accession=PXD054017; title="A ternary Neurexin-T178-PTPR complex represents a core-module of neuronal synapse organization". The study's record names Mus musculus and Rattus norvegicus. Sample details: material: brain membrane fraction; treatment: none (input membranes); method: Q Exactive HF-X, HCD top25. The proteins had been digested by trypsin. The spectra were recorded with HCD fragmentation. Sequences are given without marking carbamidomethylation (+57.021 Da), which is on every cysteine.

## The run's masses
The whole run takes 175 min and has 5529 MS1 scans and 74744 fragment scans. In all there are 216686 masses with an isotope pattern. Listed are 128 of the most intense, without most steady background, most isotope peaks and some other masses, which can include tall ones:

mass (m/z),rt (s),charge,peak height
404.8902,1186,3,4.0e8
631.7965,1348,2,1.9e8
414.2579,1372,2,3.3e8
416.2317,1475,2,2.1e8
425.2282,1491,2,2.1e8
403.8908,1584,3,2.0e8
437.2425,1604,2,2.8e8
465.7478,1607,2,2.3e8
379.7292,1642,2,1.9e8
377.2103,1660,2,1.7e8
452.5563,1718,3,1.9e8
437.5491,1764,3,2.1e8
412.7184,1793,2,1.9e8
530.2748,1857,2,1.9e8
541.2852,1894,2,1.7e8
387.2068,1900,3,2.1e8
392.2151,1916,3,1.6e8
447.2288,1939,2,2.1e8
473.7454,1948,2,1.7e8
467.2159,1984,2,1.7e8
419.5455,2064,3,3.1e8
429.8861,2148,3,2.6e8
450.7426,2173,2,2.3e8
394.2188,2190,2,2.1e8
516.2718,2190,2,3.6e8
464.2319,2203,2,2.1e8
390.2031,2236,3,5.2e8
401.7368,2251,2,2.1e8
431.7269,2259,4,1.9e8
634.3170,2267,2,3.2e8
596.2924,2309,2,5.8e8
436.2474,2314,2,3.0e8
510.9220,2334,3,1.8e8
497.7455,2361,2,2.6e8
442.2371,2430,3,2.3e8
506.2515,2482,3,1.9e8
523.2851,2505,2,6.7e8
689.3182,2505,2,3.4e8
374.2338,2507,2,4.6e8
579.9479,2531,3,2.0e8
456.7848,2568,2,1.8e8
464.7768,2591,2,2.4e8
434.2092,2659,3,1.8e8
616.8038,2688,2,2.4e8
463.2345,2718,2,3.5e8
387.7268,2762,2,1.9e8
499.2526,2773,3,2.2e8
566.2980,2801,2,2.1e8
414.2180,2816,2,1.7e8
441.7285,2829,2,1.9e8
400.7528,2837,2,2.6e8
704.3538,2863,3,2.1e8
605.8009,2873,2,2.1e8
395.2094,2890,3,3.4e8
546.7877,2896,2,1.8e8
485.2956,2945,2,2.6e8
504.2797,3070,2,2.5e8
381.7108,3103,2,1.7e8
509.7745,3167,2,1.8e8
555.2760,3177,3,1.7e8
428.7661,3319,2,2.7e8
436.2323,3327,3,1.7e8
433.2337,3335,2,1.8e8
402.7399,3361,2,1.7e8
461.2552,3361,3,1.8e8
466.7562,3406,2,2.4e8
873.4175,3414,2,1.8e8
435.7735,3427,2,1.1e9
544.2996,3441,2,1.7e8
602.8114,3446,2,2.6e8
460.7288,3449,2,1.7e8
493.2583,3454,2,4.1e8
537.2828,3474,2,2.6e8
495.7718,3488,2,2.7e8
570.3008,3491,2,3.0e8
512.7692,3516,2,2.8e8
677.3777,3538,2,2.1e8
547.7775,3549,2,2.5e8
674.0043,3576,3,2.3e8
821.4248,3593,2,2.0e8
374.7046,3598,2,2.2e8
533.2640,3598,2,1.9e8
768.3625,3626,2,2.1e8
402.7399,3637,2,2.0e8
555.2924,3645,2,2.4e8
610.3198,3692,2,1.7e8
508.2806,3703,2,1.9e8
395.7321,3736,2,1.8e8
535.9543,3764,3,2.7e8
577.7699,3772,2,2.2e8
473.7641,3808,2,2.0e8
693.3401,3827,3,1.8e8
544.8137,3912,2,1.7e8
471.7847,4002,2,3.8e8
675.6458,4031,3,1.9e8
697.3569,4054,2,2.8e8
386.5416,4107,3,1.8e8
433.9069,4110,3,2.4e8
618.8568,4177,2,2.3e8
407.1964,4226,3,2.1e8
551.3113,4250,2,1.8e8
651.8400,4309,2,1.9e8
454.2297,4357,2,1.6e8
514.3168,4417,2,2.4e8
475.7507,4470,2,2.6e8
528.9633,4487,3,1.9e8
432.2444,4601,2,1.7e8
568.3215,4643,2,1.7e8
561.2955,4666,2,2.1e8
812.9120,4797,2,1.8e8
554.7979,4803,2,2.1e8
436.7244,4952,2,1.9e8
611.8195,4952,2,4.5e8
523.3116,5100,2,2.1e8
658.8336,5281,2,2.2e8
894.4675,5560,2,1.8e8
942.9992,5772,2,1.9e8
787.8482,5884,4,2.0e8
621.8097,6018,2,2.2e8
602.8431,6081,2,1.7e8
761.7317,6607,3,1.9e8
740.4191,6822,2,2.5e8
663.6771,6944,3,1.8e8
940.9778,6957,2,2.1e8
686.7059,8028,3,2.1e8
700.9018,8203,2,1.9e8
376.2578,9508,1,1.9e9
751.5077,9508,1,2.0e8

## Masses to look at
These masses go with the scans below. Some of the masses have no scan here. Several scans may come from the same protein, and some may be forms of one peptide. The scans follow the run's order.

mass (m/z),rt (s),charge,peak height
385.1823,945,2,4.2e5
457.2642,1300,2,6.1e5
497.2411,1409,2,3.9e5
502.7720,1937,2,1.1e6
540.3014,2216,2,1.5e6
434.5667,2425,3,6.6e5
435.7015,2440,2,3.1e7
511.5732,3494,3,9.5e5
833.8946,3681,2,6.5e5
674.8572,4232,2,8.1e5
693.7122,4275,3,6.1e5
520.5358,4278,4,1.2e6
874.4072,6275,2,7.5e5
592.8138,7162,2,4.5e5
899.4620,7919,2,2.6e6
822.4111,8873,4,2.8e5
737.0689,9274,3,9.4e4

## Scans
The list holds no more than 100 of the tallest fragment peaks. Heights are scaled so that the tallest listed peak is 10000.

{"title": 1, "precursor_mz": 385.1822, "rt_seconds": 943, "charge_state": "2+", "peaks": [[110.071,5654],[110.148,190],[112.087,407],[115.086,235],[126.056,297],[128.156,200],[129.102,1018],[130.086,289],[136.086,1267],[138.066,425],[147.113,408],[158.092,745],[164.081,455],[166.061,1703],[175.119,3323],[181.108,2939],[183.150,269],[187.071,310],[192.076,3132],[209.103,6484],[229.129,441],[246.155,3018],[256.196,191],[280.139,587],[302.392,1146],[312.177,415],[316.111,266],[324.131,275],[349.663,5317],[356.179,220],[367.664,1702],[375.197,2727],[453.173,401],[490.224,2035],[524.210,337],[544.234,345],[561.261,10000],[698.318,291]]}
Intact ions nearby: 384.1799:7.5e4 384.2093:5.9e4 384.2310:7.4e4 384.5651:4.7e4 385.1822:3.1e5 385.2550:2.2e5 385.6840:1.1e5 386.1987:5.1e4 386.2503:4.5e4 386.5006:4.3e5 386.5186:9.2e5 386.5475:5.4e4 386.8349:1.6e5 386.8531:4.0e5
Sequence: AHADEAR
Probability: 0.99
From: Unconventional myosin-XVIIIa (Myo18a, Q9JMH9)
Matched peaks:
110.071  immonium H
112.087  immonium R-NH3
158.092  y1-NH3
175.119  y1
181.108  a2
187.071  int. AD
209.103  b2
229.129  y2-NH3
246.155  y2
280.139  b3
316.111  int. ADE
324.131  int. HAD
349.663  y6++
375.197  y3
453.173  int. HADE
490.224  y4
524.210  b5
544.234  y5-NH3
561.261  y5
698.318  y6

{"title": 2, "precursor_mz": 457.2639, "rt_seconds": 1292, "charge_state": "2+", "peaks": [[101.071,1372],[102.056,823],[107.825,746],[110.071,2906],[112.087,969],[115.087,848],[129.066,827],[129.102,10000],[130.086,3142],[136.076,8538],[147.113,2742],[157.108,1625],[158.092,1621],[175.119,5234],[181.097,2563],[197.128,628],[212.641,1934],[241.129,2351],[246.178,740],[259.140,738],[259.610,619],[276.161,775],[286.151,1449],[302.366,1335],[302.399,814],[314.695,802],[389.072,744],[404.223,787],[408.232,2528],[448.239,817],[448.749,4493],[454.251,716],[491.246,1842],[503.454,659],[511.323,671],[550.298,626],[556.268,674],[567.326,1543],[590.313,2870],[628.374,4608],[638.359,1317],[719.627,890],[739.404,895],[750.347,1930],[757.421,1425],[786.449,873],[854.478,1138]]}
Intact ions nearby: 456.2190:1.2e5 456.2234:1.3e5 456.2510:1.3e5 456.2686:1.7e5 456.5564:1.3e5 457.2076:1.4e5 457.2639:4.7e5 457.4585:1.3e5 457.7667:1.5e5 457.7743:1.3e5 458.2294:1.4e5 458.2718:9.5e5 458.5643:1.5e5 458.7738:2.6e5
Sequence: REPALATR
Probability: 0.99
From: Microtubule-associated protein 1S (Map1s, Q8C052)
Matched peaks:
102.056  immonium E
112.087  immonium R-NH3
157.108  y1-H2O
158.092  y1-NH3
175.119  y1
259.140  y2-NH3
276.161  y2
286.151  b2
314.695  y6++
448.749  p-NH3++
454.251  b4
550.298  b5-NH3
567.326  b5
628.374  y6
638.359  b6
739.404  b7
757.421  y7

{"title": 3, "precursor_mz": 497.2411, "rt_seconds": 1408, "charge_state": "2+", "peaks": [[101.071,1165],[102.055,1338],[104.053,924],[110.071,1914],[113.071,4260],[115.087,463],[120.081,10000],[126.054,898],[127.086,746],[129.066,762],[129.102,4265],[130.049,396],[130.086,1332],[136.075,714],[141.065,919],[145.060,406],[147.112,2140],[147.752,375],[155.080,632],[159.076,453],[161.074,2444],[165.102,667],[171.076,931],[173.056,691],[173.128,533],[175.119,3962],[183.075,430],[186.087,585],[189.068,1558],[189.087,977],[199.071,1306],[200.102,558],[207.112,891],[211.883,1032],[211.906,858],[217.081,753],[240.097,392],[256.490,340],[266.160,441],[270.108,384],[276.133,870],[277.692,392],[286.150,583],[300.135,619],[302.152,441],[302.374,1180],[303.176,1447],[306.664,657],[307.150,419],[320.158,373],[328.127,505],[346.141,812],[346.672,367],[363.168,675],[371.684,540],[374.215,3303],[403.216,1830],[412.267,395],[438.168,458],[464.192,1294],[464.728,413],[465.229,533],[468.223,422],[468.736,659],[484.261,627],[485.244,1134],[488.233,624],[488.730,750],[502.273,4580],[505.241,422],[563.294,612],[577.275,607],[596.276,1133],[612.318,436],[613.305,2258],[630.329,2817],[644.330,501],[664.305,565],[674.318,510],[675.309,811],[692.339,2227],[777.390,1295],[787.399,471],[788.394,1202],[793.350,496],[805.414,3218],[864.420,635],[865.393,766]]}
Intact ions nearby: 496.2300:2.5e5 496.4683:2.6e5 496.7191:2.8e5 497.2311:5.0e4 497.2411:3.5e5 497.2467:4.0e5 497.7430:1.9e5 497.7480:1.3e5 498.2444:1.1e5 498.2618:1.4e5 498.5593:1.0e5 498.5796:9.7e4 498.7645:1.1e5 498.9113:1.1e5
Sequence: ESFQQAQR
Probability: 0.99
From: Partitioning defective 3 homolog (Pard3, Q99NH2)
Matched peaks:
101.071  immonium Q
102.055  a1
120.081  immonium F
175.119  y1
189.087  a2
199.071  b2-H2O
217.081  b2
286.150  y2-NH3
303.176  y2
307.150  y5-NH3++
346.141  b3-H2O
363.168  int. SFQ
374.215  y3
484.261  y4-H2O
485.244  y4-NH3
488.233  p-H2O++
488.730  p-NH3++
502.273  y4
613.305  y5-NH3
630.329  y5
777.390  y6
864.420  y7

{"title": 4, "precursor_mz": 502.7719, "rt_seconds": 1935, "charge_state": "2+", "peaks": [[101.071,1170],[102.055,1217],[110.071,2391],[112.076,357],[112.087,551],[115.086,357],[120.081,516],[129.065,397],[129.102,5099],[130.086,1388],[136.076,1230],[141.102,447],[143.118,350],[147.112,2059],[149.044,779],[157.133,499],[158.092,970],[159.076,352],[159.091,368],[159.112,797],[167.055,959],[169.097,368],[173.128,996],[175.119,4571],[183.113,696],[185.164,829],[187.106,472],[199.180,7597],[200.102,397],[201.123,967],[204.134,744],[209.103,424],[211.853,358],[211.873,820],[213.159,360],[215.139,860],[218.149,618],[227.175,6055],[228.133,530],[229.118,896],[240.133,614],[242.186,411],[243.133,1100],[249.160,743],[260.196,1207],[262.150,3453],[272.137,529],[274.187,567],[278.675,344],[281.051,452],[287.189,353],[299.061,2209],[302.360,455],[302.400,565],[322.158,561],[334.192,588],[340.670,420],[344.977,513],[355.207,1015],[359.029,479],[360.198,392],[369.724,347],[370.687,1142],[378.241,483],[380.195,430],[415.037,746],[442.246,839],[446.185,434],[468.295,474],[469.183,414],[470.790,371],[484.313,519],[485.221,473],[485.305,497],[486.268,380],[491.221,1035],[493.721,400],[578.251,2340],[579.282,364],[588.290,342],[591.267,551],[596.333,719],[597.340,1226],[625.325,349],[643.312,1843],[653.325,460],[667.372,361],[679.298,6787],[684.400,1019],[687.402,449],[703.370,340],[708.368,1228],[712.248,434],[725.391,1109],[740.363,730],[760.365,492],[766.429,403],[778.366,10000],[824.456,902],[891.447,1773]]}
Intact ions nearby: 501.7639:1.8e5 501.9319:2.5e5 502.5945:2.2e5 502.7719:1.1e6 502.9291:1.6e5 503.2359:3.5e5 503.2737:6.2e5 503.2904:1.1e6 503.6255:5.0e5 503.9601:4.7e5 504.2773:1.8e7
Sequence: ILVTSNDSR
Probability: 0.95
From: WD repeat-containing protein 44 (Wdr44, Q6NVE8)
Matched peaks:
112.087  immonium R-NH3
158.092  y1-NH3
173.128  int. VT-CO
175.119  y1
183.113  int. VT-H2O
185.164  int. LV-CO
199.180  a2
201.123  int. VT
213.159  int. LV
227.175  b2
262.150  y2
491.221  y4
578.251  y5
679.298  y6
778.366  y7
891.447  y8
Apparently also in the isolation window: KKLDAQVQELHAK (3+), giving y1 147.112, y2 218.149, y3 355.207, y4 468.295, b4 485.305, y5 597.340, b6 684.400, y6 725.391, y7 824.456

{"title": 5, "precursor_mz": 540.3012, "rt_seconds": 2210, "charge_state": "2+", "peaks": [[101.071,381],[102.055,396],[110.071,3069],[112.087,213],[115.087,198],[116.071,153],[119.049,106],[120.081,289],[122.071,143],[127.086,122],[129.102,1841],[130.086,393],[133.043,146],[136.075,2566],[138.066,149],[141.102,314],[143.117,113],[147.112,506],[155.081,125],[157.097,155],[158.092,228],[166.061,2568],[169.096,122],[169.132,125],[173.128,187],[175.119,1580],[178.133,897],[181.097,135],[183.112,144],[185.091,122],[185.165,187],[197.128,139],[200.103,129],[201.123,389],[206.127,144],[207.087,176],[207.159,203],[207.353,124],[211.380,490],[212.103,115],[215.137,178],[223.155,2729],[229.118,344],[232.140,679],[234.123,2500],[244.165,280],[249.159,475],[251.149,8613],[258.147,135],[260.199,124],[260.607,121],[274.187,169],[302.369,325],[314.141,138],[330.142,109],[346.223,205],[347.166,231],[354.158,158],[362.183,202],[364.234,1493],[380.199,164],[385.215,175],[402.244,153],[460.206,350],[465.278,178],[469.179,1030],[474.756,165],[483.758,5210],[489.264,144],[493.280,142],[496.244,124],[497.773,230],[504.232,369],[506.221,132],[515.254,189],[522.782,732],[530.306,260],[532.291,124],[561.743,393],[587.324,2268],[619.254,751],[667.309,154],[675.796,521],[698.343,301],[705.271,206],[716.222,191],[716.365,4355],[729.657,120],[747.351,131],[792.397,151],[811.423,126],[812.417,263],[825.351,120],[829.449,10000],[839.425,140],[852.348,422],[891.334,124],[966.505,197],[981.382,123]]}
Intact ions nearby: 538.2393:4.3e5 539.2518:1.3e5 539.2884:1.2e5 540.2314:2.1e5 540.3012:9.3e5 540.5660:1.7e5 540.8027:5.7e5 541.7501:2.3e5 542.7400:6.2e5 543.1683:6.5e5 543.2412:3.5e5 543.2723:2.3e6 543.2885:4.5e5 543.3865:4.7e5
Sequence: LHLEGQQVR
Probability: 0.98
From: Unconventional myosin-XVIIIa (Myo18a, Q9JMH9)
Matched peaks:
101.071  immonium Q
102.055  immonium E
110.071  immonium H
112.087  immonium R-NH3
158.092  y1-NH3
175.119  y1
223.155  a2
251.149  b2
274.187  y2
314.141  int. GQQ
346.223  b3-H2O
364.234  b3
385.215  y3-NH3
402.244  y3
465.278  a4
474.756  y8-H2O++
483.758  y8++
493.280  b4
530.306  y4
532.291  b5-H2O
587.324  y5
716.365  y6
812.417  y7-NH3
829.449  y7
966.505  y8

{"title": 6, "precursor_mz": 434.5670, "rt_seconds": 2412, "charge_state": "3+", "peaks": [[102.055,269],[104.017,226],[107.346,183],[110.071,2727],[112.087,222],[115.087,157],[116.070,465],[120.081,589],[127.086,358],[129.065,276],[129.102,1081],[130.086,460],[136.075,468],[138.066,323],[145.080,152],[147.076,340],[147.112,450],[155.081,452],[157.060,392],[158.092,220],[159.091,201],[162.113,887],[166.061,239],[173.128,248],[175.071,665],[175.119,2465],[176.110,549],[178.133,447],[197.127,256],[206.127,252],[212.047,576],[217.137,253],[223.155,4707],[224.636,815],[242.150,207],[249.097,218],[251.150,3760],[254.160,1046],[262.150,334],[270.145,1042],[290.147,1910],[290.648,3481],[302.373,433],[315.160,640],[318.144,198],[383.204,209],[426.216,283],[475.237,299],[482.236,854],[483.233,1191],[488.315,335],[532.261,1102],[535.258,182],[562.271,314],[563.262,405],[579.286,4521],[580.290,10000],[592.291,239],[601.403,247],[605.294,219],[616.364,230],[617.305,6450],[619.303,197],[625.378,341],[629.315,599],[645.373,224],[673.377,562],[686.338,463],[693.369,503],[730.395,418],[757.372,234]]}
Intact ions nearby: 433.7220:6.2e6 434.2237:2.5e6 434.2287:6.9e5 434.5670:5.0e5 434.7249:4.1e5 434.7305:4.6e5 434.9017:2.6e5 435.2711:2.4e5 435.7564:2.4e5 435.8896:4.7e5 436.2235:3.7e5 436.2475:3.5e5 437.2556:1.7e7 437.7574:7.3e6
Sequence: RPPPPAGPGGGWR
Probability: 0.90
From: IQ motif and Sec7 domain 2 (Iqsec2, A0A9L6KDT1)
Matched peaks:
112.087  immonium R-NH3
158.092  y1-NH3
159.091  immonium W
175.119  y1
176.110  b3++
224.636  b4++
254.160  b2
315.160  y6++
475.237  y4
532.261  y5
629.315  y6
645.373  a7
673.377  b7
686.338  y7
757.372  y8

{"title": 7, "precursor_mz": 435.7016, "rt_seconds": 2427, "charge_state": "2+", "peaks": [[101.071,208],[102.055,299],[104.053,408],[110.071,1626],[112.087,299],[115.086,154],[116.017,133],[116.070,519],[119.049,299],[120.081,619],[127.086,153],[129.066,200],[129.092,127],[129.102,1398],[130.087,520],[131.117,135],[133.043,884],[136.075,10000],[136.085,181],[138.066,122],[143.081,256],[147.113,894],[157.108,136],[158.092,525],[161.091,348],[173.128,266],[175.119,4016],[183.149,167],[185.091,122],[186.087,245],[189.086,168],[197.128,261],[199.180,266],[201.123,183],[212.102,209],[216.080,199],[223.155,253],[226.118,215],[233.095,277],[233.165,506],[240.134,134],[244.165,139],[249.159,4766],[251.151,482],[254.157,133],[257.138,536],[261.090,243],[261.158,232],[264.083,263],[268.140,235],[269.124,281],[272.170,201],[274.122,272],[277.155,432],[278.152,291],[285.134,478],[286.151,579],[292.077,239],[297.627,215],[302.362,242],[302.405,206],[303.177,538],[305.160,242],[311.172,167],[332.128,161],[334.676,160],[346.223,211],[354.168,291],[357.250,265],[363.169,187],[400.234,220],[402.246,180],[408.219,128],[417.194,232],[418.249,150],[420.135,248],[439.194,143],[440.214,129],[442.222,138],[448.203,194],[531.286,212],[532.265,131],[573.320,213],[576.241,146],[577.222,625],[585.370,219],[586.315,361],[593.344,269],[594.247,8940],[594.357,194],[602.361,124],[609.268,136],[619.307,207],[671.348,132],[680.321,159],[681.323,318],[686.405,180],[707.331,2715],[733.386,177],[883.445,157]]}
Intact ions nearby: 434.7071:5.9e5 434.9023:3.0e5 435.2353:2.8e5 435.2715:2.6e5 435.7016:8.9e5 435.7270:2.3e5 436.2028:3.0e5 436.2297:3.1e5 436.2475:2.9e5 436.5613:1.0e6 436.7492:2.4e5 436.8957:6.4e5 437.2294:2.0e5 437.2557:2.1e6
Sequence: unidentified

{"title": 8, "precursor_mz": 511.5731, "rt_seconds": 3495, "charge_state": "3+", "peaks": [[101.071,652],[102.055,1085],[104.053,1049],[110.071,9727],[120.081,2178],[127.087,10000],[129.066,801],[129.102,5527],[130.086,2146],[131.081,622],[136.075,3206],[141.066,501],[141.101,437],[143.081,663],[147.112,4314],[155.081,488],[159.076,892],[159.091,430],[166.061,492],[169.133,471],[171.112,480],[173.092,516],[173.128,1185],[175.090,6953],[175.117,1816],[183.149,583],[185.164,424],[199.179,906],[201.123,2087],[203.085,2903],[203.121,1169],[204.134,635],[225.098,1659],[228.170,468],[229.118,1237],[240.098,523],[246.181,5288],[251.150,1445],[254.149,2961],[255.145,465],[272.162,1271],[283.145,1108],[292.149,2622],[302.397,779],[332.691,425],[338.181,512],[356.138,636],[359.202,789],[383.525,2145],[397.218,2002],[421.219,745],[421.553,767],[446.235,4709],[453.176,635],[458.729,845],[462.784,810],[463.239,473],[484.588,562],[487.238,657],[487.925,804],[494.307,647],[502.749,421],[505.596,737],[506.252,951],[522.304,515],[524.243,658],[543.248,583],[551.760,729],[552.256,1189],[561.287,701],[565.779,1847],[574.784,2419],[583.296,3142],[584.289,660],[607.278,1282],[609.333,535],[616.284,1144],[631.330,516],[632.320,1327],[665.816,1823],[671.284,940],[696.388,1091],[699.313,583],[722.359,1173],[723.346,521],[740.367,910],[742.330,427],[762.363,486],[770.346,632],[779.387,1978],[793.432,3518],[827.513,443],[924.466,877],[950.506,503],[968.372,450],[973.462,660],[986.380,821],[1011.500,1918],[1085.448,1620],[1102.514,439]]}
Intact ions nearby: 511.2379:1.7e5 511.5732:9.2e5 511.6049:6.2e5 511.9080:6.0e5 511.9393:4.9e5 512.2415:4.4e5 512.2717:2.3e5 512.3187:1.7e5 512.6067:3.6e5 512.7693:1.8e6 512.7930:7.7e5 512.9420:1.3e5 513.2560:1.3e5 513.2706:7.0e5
Sequence: not identified
A peptide near this m/z would explain some peaks: ASLLHSMPLHSSPR (3+), giving b2 159.076, y1 175.117, b3 272.162, y3 359.202, y4 446.235, b5 522.304, y5 583.296, b6 609.333, y6 696.388, b7 740.367, y7 793.432, y8 924.466, b9 950.506, y9 1011.500

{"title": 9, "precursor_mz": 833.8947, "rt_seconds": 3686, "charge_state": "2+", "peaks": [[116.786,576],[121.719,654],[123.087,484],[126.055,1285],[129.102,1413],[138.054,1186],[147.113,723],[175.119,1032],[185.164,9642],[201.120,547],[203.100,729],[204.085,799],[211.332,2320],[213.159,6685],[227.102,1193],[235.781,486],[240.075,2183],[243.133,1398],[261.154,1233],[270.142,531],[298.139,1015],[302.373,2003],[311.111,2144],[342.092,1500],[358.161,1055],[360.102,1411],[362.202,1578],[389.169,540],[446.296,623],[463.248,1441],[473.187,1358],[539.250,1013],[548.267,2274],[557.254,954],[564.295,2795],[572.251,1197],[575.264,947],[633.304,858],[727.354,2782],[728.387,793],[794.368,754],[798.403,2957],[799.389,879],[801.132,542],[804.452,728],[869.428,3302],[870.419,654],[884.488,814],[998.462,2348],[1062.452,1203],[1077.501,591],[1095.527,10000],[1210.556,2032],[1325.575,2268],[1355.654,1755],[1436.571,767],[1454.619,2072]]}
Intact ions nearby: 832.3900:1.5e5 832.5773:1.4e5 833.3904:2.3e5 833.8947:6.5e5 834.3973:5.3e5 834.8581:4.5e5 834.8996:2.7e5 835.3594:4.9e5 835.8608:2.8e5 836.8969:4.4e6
Sequence: VLEDDPEAAYTTTGGK
Probability: 0.99
From: Ephrin type-A receptor 6 (Epha6, Q62413)
Matched peaks:
129.102  y1-H2O
147.113  y1
185.164  a2
203.100  int. TT
213.159  b2
227.102  int. PE
243.133  int. LE
261.154  y3
298.139  int. PEA
342.092  int. EDD-H2O
358.161  int. LED
360.102  int. EDD
362.202  y4
463.248  y5
473.187  int. LEDD
548.267  y11++
564.295  y6
572.251  b5
727.354  y7
798.403  y8
869.428  y9
870.419  y9 isotope
998.462  y10
1077.501  y11-H2O
1095.527  y11
1210.556  y12
1325.575  y13
1454.619  y14

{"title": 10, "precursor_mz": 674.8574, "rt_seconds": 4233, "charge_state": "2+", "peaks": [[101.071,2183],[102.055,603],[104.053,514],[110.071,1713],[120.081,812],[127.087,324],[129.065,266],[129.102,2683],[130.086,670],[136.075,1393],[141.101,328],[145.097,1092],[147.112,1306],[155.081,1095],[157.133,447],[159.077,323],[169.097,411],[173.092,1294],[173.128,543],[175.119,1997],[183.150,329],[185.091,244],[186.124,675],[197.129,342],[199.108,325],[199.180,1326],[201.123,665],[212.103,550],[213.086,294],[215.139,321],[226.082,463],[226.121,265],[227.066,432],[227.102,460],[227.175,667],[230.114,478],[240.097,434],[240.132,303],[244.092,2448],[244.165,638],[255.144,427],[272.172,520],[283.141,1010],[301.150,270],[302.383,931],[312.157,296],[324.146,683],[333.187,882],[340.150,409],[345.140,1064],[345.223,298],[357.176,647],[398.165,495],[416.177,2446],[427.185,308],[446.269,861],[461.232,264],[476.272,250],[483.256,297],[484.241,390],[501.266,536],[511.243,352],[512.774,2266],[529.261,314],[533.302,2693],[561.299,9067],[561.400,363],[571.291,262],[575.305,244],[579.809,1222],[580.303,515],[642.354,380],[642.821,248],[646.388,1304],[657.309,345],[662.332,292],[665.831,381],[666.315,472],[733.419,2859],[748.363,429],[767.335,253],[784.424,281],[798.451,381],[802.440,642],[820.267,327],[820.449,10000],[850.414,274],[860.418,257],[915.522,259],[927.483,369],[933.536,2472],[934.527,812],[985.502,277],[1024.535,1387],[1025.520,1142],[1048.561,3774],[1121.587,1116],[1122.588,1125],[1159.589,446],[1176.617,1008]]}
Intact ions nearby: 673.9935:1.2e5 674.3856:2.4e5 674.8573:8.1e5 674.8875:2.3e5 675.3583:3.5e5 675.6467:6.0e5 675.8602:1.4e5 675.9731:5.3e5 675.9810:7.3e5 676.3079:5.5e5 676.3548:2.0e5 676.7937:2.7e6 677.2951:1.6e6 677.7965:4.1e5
Sequence: ATQDISSLSLSAR
Probability: 0.99
From: Angiomotin (Amot, Q8VHG2)
Matched peaks:
101.071  immonium Q
145.097  a2
155.081  b2-H2O
159.077  int. SA
173.092  b2
173.128  int. IS-CO
175.119  y1
201.123  int. IS
212.103  int. TQ-H2O
230.114  int. TQ
244.092  int. QD
283.141  b3-H2O
301.150  b3
333.187  y3
345.140  int. TQD
357.176  int. QDI
398.165  b4-H2O
416.177  b4
446.269  y4
501.266  a5
529.261  b5
533.302  y5
579.809  y11-H2O++
580.303  y11-NH3++
646.388  y6
733.419  y7
802.440  y8-H2O
820.449  y8
915.522  y9-H2O
933.536  y9
934.527  y9 isotope
1048.561  y10
1159.589  y11-NH3
1176.617  y11

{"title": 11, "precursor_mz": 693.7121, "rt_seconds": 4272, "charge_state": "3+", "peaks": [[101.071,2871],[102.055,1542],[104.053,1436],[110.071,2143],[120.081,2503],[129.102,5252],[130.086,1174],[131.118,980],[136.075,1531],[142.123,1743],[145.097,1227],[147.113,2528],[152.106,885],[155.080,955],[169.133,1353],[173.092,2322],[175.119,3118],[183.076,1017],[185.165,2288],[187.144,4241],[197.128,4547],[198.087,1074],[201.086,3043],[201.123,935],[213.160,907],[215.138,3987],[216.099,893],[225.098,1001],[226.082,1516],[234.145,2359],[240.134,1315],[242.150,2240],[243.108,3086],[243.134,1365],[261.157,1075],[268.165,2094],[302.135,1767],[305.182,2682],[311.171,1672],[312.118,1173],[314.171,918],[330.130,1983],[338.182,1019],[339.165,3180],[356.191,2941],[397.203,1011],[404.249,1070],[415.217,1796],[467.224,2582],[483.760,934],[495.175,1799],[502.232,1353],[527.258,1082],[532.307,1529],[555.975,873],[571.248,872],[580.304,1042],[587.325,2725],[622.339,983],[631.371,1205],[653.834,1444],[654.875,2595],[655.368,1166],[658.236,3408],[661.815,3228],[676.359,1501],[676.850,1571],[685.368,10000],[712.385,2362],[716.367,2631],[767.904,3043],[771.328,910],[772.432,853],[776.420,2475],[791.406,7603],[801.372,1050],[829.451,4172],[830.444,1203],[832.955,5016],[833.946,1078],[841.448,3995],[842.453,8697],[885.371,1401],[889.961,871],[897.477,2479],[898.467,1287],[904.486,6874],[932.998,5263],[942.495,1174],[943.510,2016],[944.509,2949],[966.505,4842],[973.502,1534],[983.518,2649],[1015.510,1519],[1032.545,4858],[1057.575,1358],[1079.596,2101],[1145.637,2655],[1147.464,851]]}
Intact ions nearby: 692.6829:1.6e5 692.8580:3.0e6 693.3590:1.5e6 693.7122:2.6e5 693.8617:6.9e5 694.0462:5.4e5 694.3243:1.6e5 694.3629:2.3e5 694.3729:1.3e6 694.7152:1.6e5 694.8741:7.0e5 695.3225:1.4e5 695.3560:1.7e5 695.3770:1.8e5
Against scan 5, the neutral mass is about 999.53 Da heavier. Shared peaks include that scan's y1, y5, y6, y7, y8 and y8++.
Sequence: LTAELQDTKLHLEGQQVR
Probability: 0.99
From: Unconventional myosin-XVIIIa (Myo18a, Q9JMH9)
Matched peaks:
101.071  immonium Q
102.055  immonium E
110.071  immonium H
175.119  y1
187.144  a2
197.128  b2-H2O
215.138  b2
268.165  b3-H2O
302.135  int. TAE
314.171  int. AEL
397.203  b4-H2O
415.217  b4
483.760  y8++
587.325  y5
622.339  y16+++
654.875  y11++
655.368  y11++ isotope
712.385  y12++
716.367  y6
767.904  y13-NH3++
776.420  y13++
829.451  y7
830.444  b15-H2O++
832.955  y14++
897.477  y15++
932.998  y16++
966.505  y8
983.518  y17++
1079.596  y9
Apparently also in the isolation window: QNLQICVQVASK (2+), giving y1 147.113, y2 234.145, b2 243.108, y3 305.182, b3 356.191, y4 404.249, y5 532.307, y6 631.371, y7 791.406, y8 904.486, y9 1032.545, y10 1145.637

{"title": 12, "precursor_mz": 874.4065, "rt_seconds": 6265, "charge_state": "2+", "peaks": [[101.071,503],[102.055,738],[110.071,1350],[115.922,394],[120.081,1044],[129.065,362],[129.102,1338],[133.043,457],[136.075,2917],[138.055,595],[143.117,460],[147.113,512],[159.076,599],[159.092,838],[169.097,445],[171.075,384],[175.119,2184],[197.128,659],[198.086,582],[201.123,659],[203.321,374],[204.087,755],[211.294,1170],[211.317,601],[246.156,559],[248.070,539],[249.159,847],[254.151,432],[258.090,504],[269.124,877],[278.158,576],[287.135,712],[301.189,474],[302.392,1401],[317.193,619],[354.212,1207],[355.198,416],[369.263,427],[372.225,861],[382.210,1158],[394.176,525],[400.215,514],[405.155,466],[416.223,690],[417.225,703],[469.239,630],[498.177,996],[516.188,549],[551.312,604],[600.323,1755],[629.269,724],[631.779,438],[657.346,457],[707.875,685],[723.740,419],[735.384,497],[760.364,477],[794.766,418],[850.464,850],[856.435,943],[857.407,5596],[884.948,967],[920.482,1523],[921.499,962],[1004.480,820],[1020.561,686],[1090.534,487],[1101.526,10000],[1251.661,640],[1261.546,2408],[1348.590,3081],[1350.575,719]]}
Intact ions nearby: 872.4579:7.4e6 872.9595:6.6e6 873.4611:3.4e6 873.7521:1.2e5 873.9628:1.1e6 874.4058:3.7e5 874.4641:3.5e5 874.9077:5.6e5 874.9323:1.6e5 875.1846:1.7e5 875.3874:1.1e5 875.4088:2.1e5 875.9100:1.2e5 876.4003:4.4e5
Sequence: AGTGLSCPFPCPWAAR
Probability: 0.99
From: IQ motif and Sec7 domain 2 (Iqsec2, A0A9L6KDT1)
Matched peaks:
101.071  a2
120.081  immonium F
129.065  b2
133.043  immonium C(cam)
159.076  int. GT
159.092  immonium W
175.119  y1
201.123  int. LS
246.156  y2
248.070  int. SC
258.090  int. CP
269.124  b4-H2O
287.135  b4
317.193  y3
372.225  a5
382.210  b5-H2O
400.215  b5
405.155  int. CPF
469.239  b6-H2O
600.323  y5
629.269  b7-H2O
760.364  y6
857.407  y7
1004.480  y8
1101.526  y9
1261.546  y10
1348.590  y11

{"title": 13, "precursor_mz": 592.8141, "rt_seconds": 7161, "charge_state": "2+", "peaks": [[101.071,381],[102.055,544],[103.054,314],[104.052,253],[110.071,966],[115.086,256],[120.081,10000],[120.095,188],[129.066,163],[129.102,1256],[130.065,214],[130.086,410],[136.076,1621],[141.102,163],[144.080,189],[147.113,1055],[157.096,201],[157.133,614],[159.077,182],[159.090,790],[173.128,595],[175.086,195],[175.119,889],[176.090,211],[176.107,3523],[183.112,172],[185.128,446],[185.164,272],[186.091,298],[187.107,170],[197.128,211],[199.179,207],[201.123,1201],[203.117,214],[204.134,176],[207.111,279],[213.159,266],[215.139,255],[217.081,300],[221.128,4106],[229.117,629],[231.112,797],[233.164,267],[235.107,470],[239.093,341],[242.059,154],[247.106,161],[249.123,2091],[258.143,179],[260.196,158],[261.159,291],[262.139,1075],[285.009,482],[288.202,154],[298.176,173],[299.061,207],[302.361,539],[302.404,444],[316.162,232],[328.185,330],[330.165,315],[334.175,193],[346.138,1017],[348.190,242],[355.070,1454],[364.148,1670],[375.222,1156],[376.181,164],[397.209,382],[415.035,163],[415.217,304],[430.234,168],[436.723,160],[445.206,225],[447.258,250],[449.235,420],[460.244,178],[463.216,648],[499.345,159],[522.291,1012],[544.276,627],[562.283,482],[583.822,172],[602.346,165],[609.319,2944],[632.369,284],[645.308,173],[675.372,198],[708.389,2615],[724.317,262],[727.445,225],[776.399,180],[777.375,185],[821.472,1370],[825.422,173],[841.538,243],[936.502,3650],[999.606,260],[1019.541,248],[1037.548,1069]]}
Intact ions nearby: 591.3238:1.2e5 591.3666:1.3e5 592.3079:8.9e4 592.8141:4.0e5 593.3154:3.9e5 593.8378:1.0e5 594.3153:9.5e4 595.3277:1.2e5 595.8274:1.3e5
Sequence: FTDIVSFLDK
Probability: 0.99
From: Ephrin type-A receptor 6 (Epha6, Q62413)
Matched peaks:
120.081  immonium F
129.102  y1-H2O
130.086  y1-NH3
147.113  y1
185.164  int. IV-CO
187.107  int. VS
201.123  int. DI-CO
207.111  int. SF-CO
213.159  int. IV
217.081  int. TD
221.128  a2
229.117  int. DI
231.112  b2-H2O
233.164  int. FL-CO
235.107  int. SF
249.123  b2
261.159  int. FL
262.139  y2
316.162  int. VSF-H2O
328.185  int. DIV
330.165  int. TDI
334.175  int. VSF
346.138  b3-H2O
348.190  int. SFL
364.148  b3
375.222  y3
376.181  int. FLD
415.217  int. DIVS
447.258  int. IVSF
460.244  y8-NH3++
463.216  int. SFLD
522.291  y4
609.319  y5
708.389  y6
821.472  y7
936.502  y8
1019.541  y9-H2O
1037.548  y9

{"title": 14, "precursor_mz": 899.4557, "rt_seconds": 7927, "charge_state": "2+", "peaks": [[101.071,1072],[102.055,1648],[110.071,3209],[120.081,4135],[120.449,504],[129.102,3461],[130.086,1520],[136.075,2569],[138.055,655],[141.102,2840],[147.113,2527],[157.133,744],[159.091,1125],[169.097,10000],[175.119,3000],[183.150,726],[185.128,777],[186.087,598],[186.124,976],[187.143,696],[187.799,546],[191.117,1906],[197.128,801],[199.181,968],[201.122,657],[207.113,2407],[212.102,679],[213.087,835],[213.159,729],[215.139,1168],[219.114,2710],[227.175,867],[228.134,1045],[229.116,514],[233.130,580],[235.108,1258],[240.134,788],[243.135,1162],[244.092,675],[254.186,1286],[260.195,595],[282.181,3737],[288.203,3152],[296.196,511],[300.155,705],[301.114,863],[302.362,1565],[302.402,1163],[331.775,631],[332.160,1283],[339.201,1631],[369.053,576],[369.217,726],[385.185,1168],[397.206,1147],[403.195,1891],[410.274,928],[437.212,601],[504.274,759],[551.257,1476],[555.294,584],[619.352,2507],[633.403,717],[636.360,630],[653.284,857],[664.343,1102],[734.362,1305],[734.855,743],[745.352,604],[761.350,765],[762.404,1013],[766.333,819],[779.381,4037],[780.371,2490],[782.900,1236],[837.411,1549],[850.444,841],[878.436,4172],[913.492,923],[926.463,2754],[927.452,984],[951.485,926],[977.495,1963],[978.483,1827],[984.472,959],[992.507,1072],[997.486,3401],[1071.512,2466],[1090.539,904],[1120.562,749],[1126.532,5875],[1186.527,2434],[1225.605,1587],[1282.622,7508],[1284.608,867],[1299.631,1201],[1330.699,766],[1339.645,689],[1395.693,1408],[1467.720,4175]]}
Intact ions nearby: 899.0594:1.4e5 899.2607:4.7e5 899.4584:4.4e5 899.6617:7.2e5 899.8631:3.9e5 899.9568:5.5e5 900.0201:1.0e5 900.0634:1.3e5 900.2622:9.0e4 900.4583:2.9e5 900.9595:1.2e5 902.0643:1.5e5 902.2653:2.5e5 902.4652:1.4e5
Sequence: SFPAIGVEAFCPSFLR
Probability: 0.99
From: Ephrin type-A receptor 6 (Epha6, Q62413)
Matched peaks:
102.055  immonium E
120.081  immonium F
175.119  y1
207.113  a2
235.108  b2
282.181  int. PAI
288.203  y2
300.155  int. VEA
332.160  b3
339.201  int. PAIG
385.185  b4-H2O
403.195  b4
555.294  b6-H2O
619.352  y5
779.381  y6
780.371  y6 isotope
926.463  y7
927.452  y7 isotope
997.486  y8
1126.532  y9
1225.605  y10
1282.622  y11
1395.693  y12

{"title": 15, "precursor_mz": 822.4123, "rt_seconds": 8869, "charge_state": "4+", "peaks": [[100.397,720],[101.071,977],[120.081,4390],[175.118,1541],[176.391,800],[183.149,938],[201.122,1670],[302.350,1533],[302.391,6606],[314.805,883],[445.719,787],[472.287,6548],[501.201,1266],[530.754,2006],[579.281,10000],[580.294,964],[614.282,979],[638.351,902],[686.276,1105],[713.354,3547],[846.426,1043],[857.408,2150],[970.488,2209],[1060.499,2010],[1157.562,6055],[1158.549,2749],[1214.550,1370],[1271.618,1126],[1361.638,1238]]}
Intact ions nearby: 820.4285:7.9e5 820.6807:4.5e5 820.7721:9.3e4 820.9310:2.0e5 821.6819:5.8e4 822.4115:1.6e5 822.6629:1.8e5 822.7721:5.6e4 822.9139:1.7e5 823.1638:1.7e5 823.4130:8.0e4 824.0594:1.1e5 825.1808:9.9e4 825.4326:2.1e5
Sequence: not identified

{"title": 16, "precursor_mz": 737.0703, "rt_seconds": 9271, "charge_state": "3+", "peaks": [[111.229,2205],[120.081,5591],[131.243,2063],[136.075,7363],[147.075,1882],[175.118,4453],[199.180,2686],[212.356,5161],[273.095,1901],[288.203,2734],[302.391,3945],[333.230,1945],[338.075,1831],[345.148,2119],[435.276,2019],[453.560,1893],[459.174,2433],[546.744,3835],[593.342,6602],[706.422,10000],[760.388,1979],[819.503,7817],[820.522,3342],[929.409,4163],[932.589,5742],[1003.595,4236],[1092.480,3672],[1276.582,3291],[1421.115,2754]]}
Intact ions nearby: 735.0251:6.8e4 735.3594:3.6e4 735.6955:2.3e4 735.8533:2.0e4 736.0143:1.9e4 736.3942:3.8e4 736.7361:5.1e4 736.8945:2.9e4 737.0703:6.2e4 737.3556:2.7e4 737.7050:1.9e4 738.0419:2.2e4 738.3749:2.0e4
Sequence: SRPDLMDNYLALILSAFIR with an M+1 precursor
Probability: 0.99
From: Rapamycin-insensitive companion of mTOR (Rictor, Q6QI06)
Matched peaks:
120.081  immonium F
136.075  immonium Y
175.118  y1
288.203  y2
435.276  y3
546.744  b9++
593.342  y5
706.422  y6
819.503  y7
929.409  b8
932.589  y8
1092.480  b9
1276.582  b11

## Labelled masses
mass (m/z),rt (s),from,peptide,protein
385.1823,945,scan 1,AHADEAR,Myo18a
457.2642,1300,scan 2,REPALATR,Map1s
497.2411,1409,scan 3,ESFQQAQR,Pard3
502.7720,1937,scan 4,ILVTSNDSR,Wdr44
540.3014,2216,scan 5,LHLEGQQVR,Myo18a
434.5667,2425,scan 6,RPPPPAGPGGGWR,Iqsec2
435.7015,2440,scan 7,unlabelled,-
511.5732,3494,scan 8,unlabelled,-
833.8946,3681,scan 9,VLEDDPEAAYTTTGGK,Epha6
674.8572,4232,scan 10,ATQDISSLSLSAR,Amot
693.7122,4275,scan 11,LTAELQDTKLHLEGQQVR,Myo18a
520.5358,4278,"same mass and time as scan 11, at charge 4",LTAELQDTKLHLEGQQVR,Myo18a
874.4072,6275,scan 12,AGTGLSCPFPCPWAAR,Iqsec2
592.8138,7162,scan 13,FTDIVSFLDK,Epha6
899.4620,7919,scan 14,SFPAIGVEAFCPSFLR,Epha6
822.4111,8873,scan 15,unlabelled,-
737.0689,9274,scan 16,SRPDLMDNYLALILSAFIR with an M+1 precursor,Rictor

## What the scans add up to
- Scans 1, 5 and 11: 3 peptides of Unconventional myosin-XVIIIa (Myo18a, Q9JMH9). These scans cover residues 867-873 and 1431-1448 of its 2050 residues.
- Scans 6 and 12: 2 peptides of IQ motif and Sec7 domain 2 (Iqsec2, A0A9L6KDT1). These scans cover residues 22-34 and 38-53 of its 1532 residues.
- Scans 9, 13 and 14: 3 peptides of Ephrin type-A receptor 6 (Epha6, Q62413). These scans cover residues 702-717, 821-836 and 922-931 of its 1035 residues.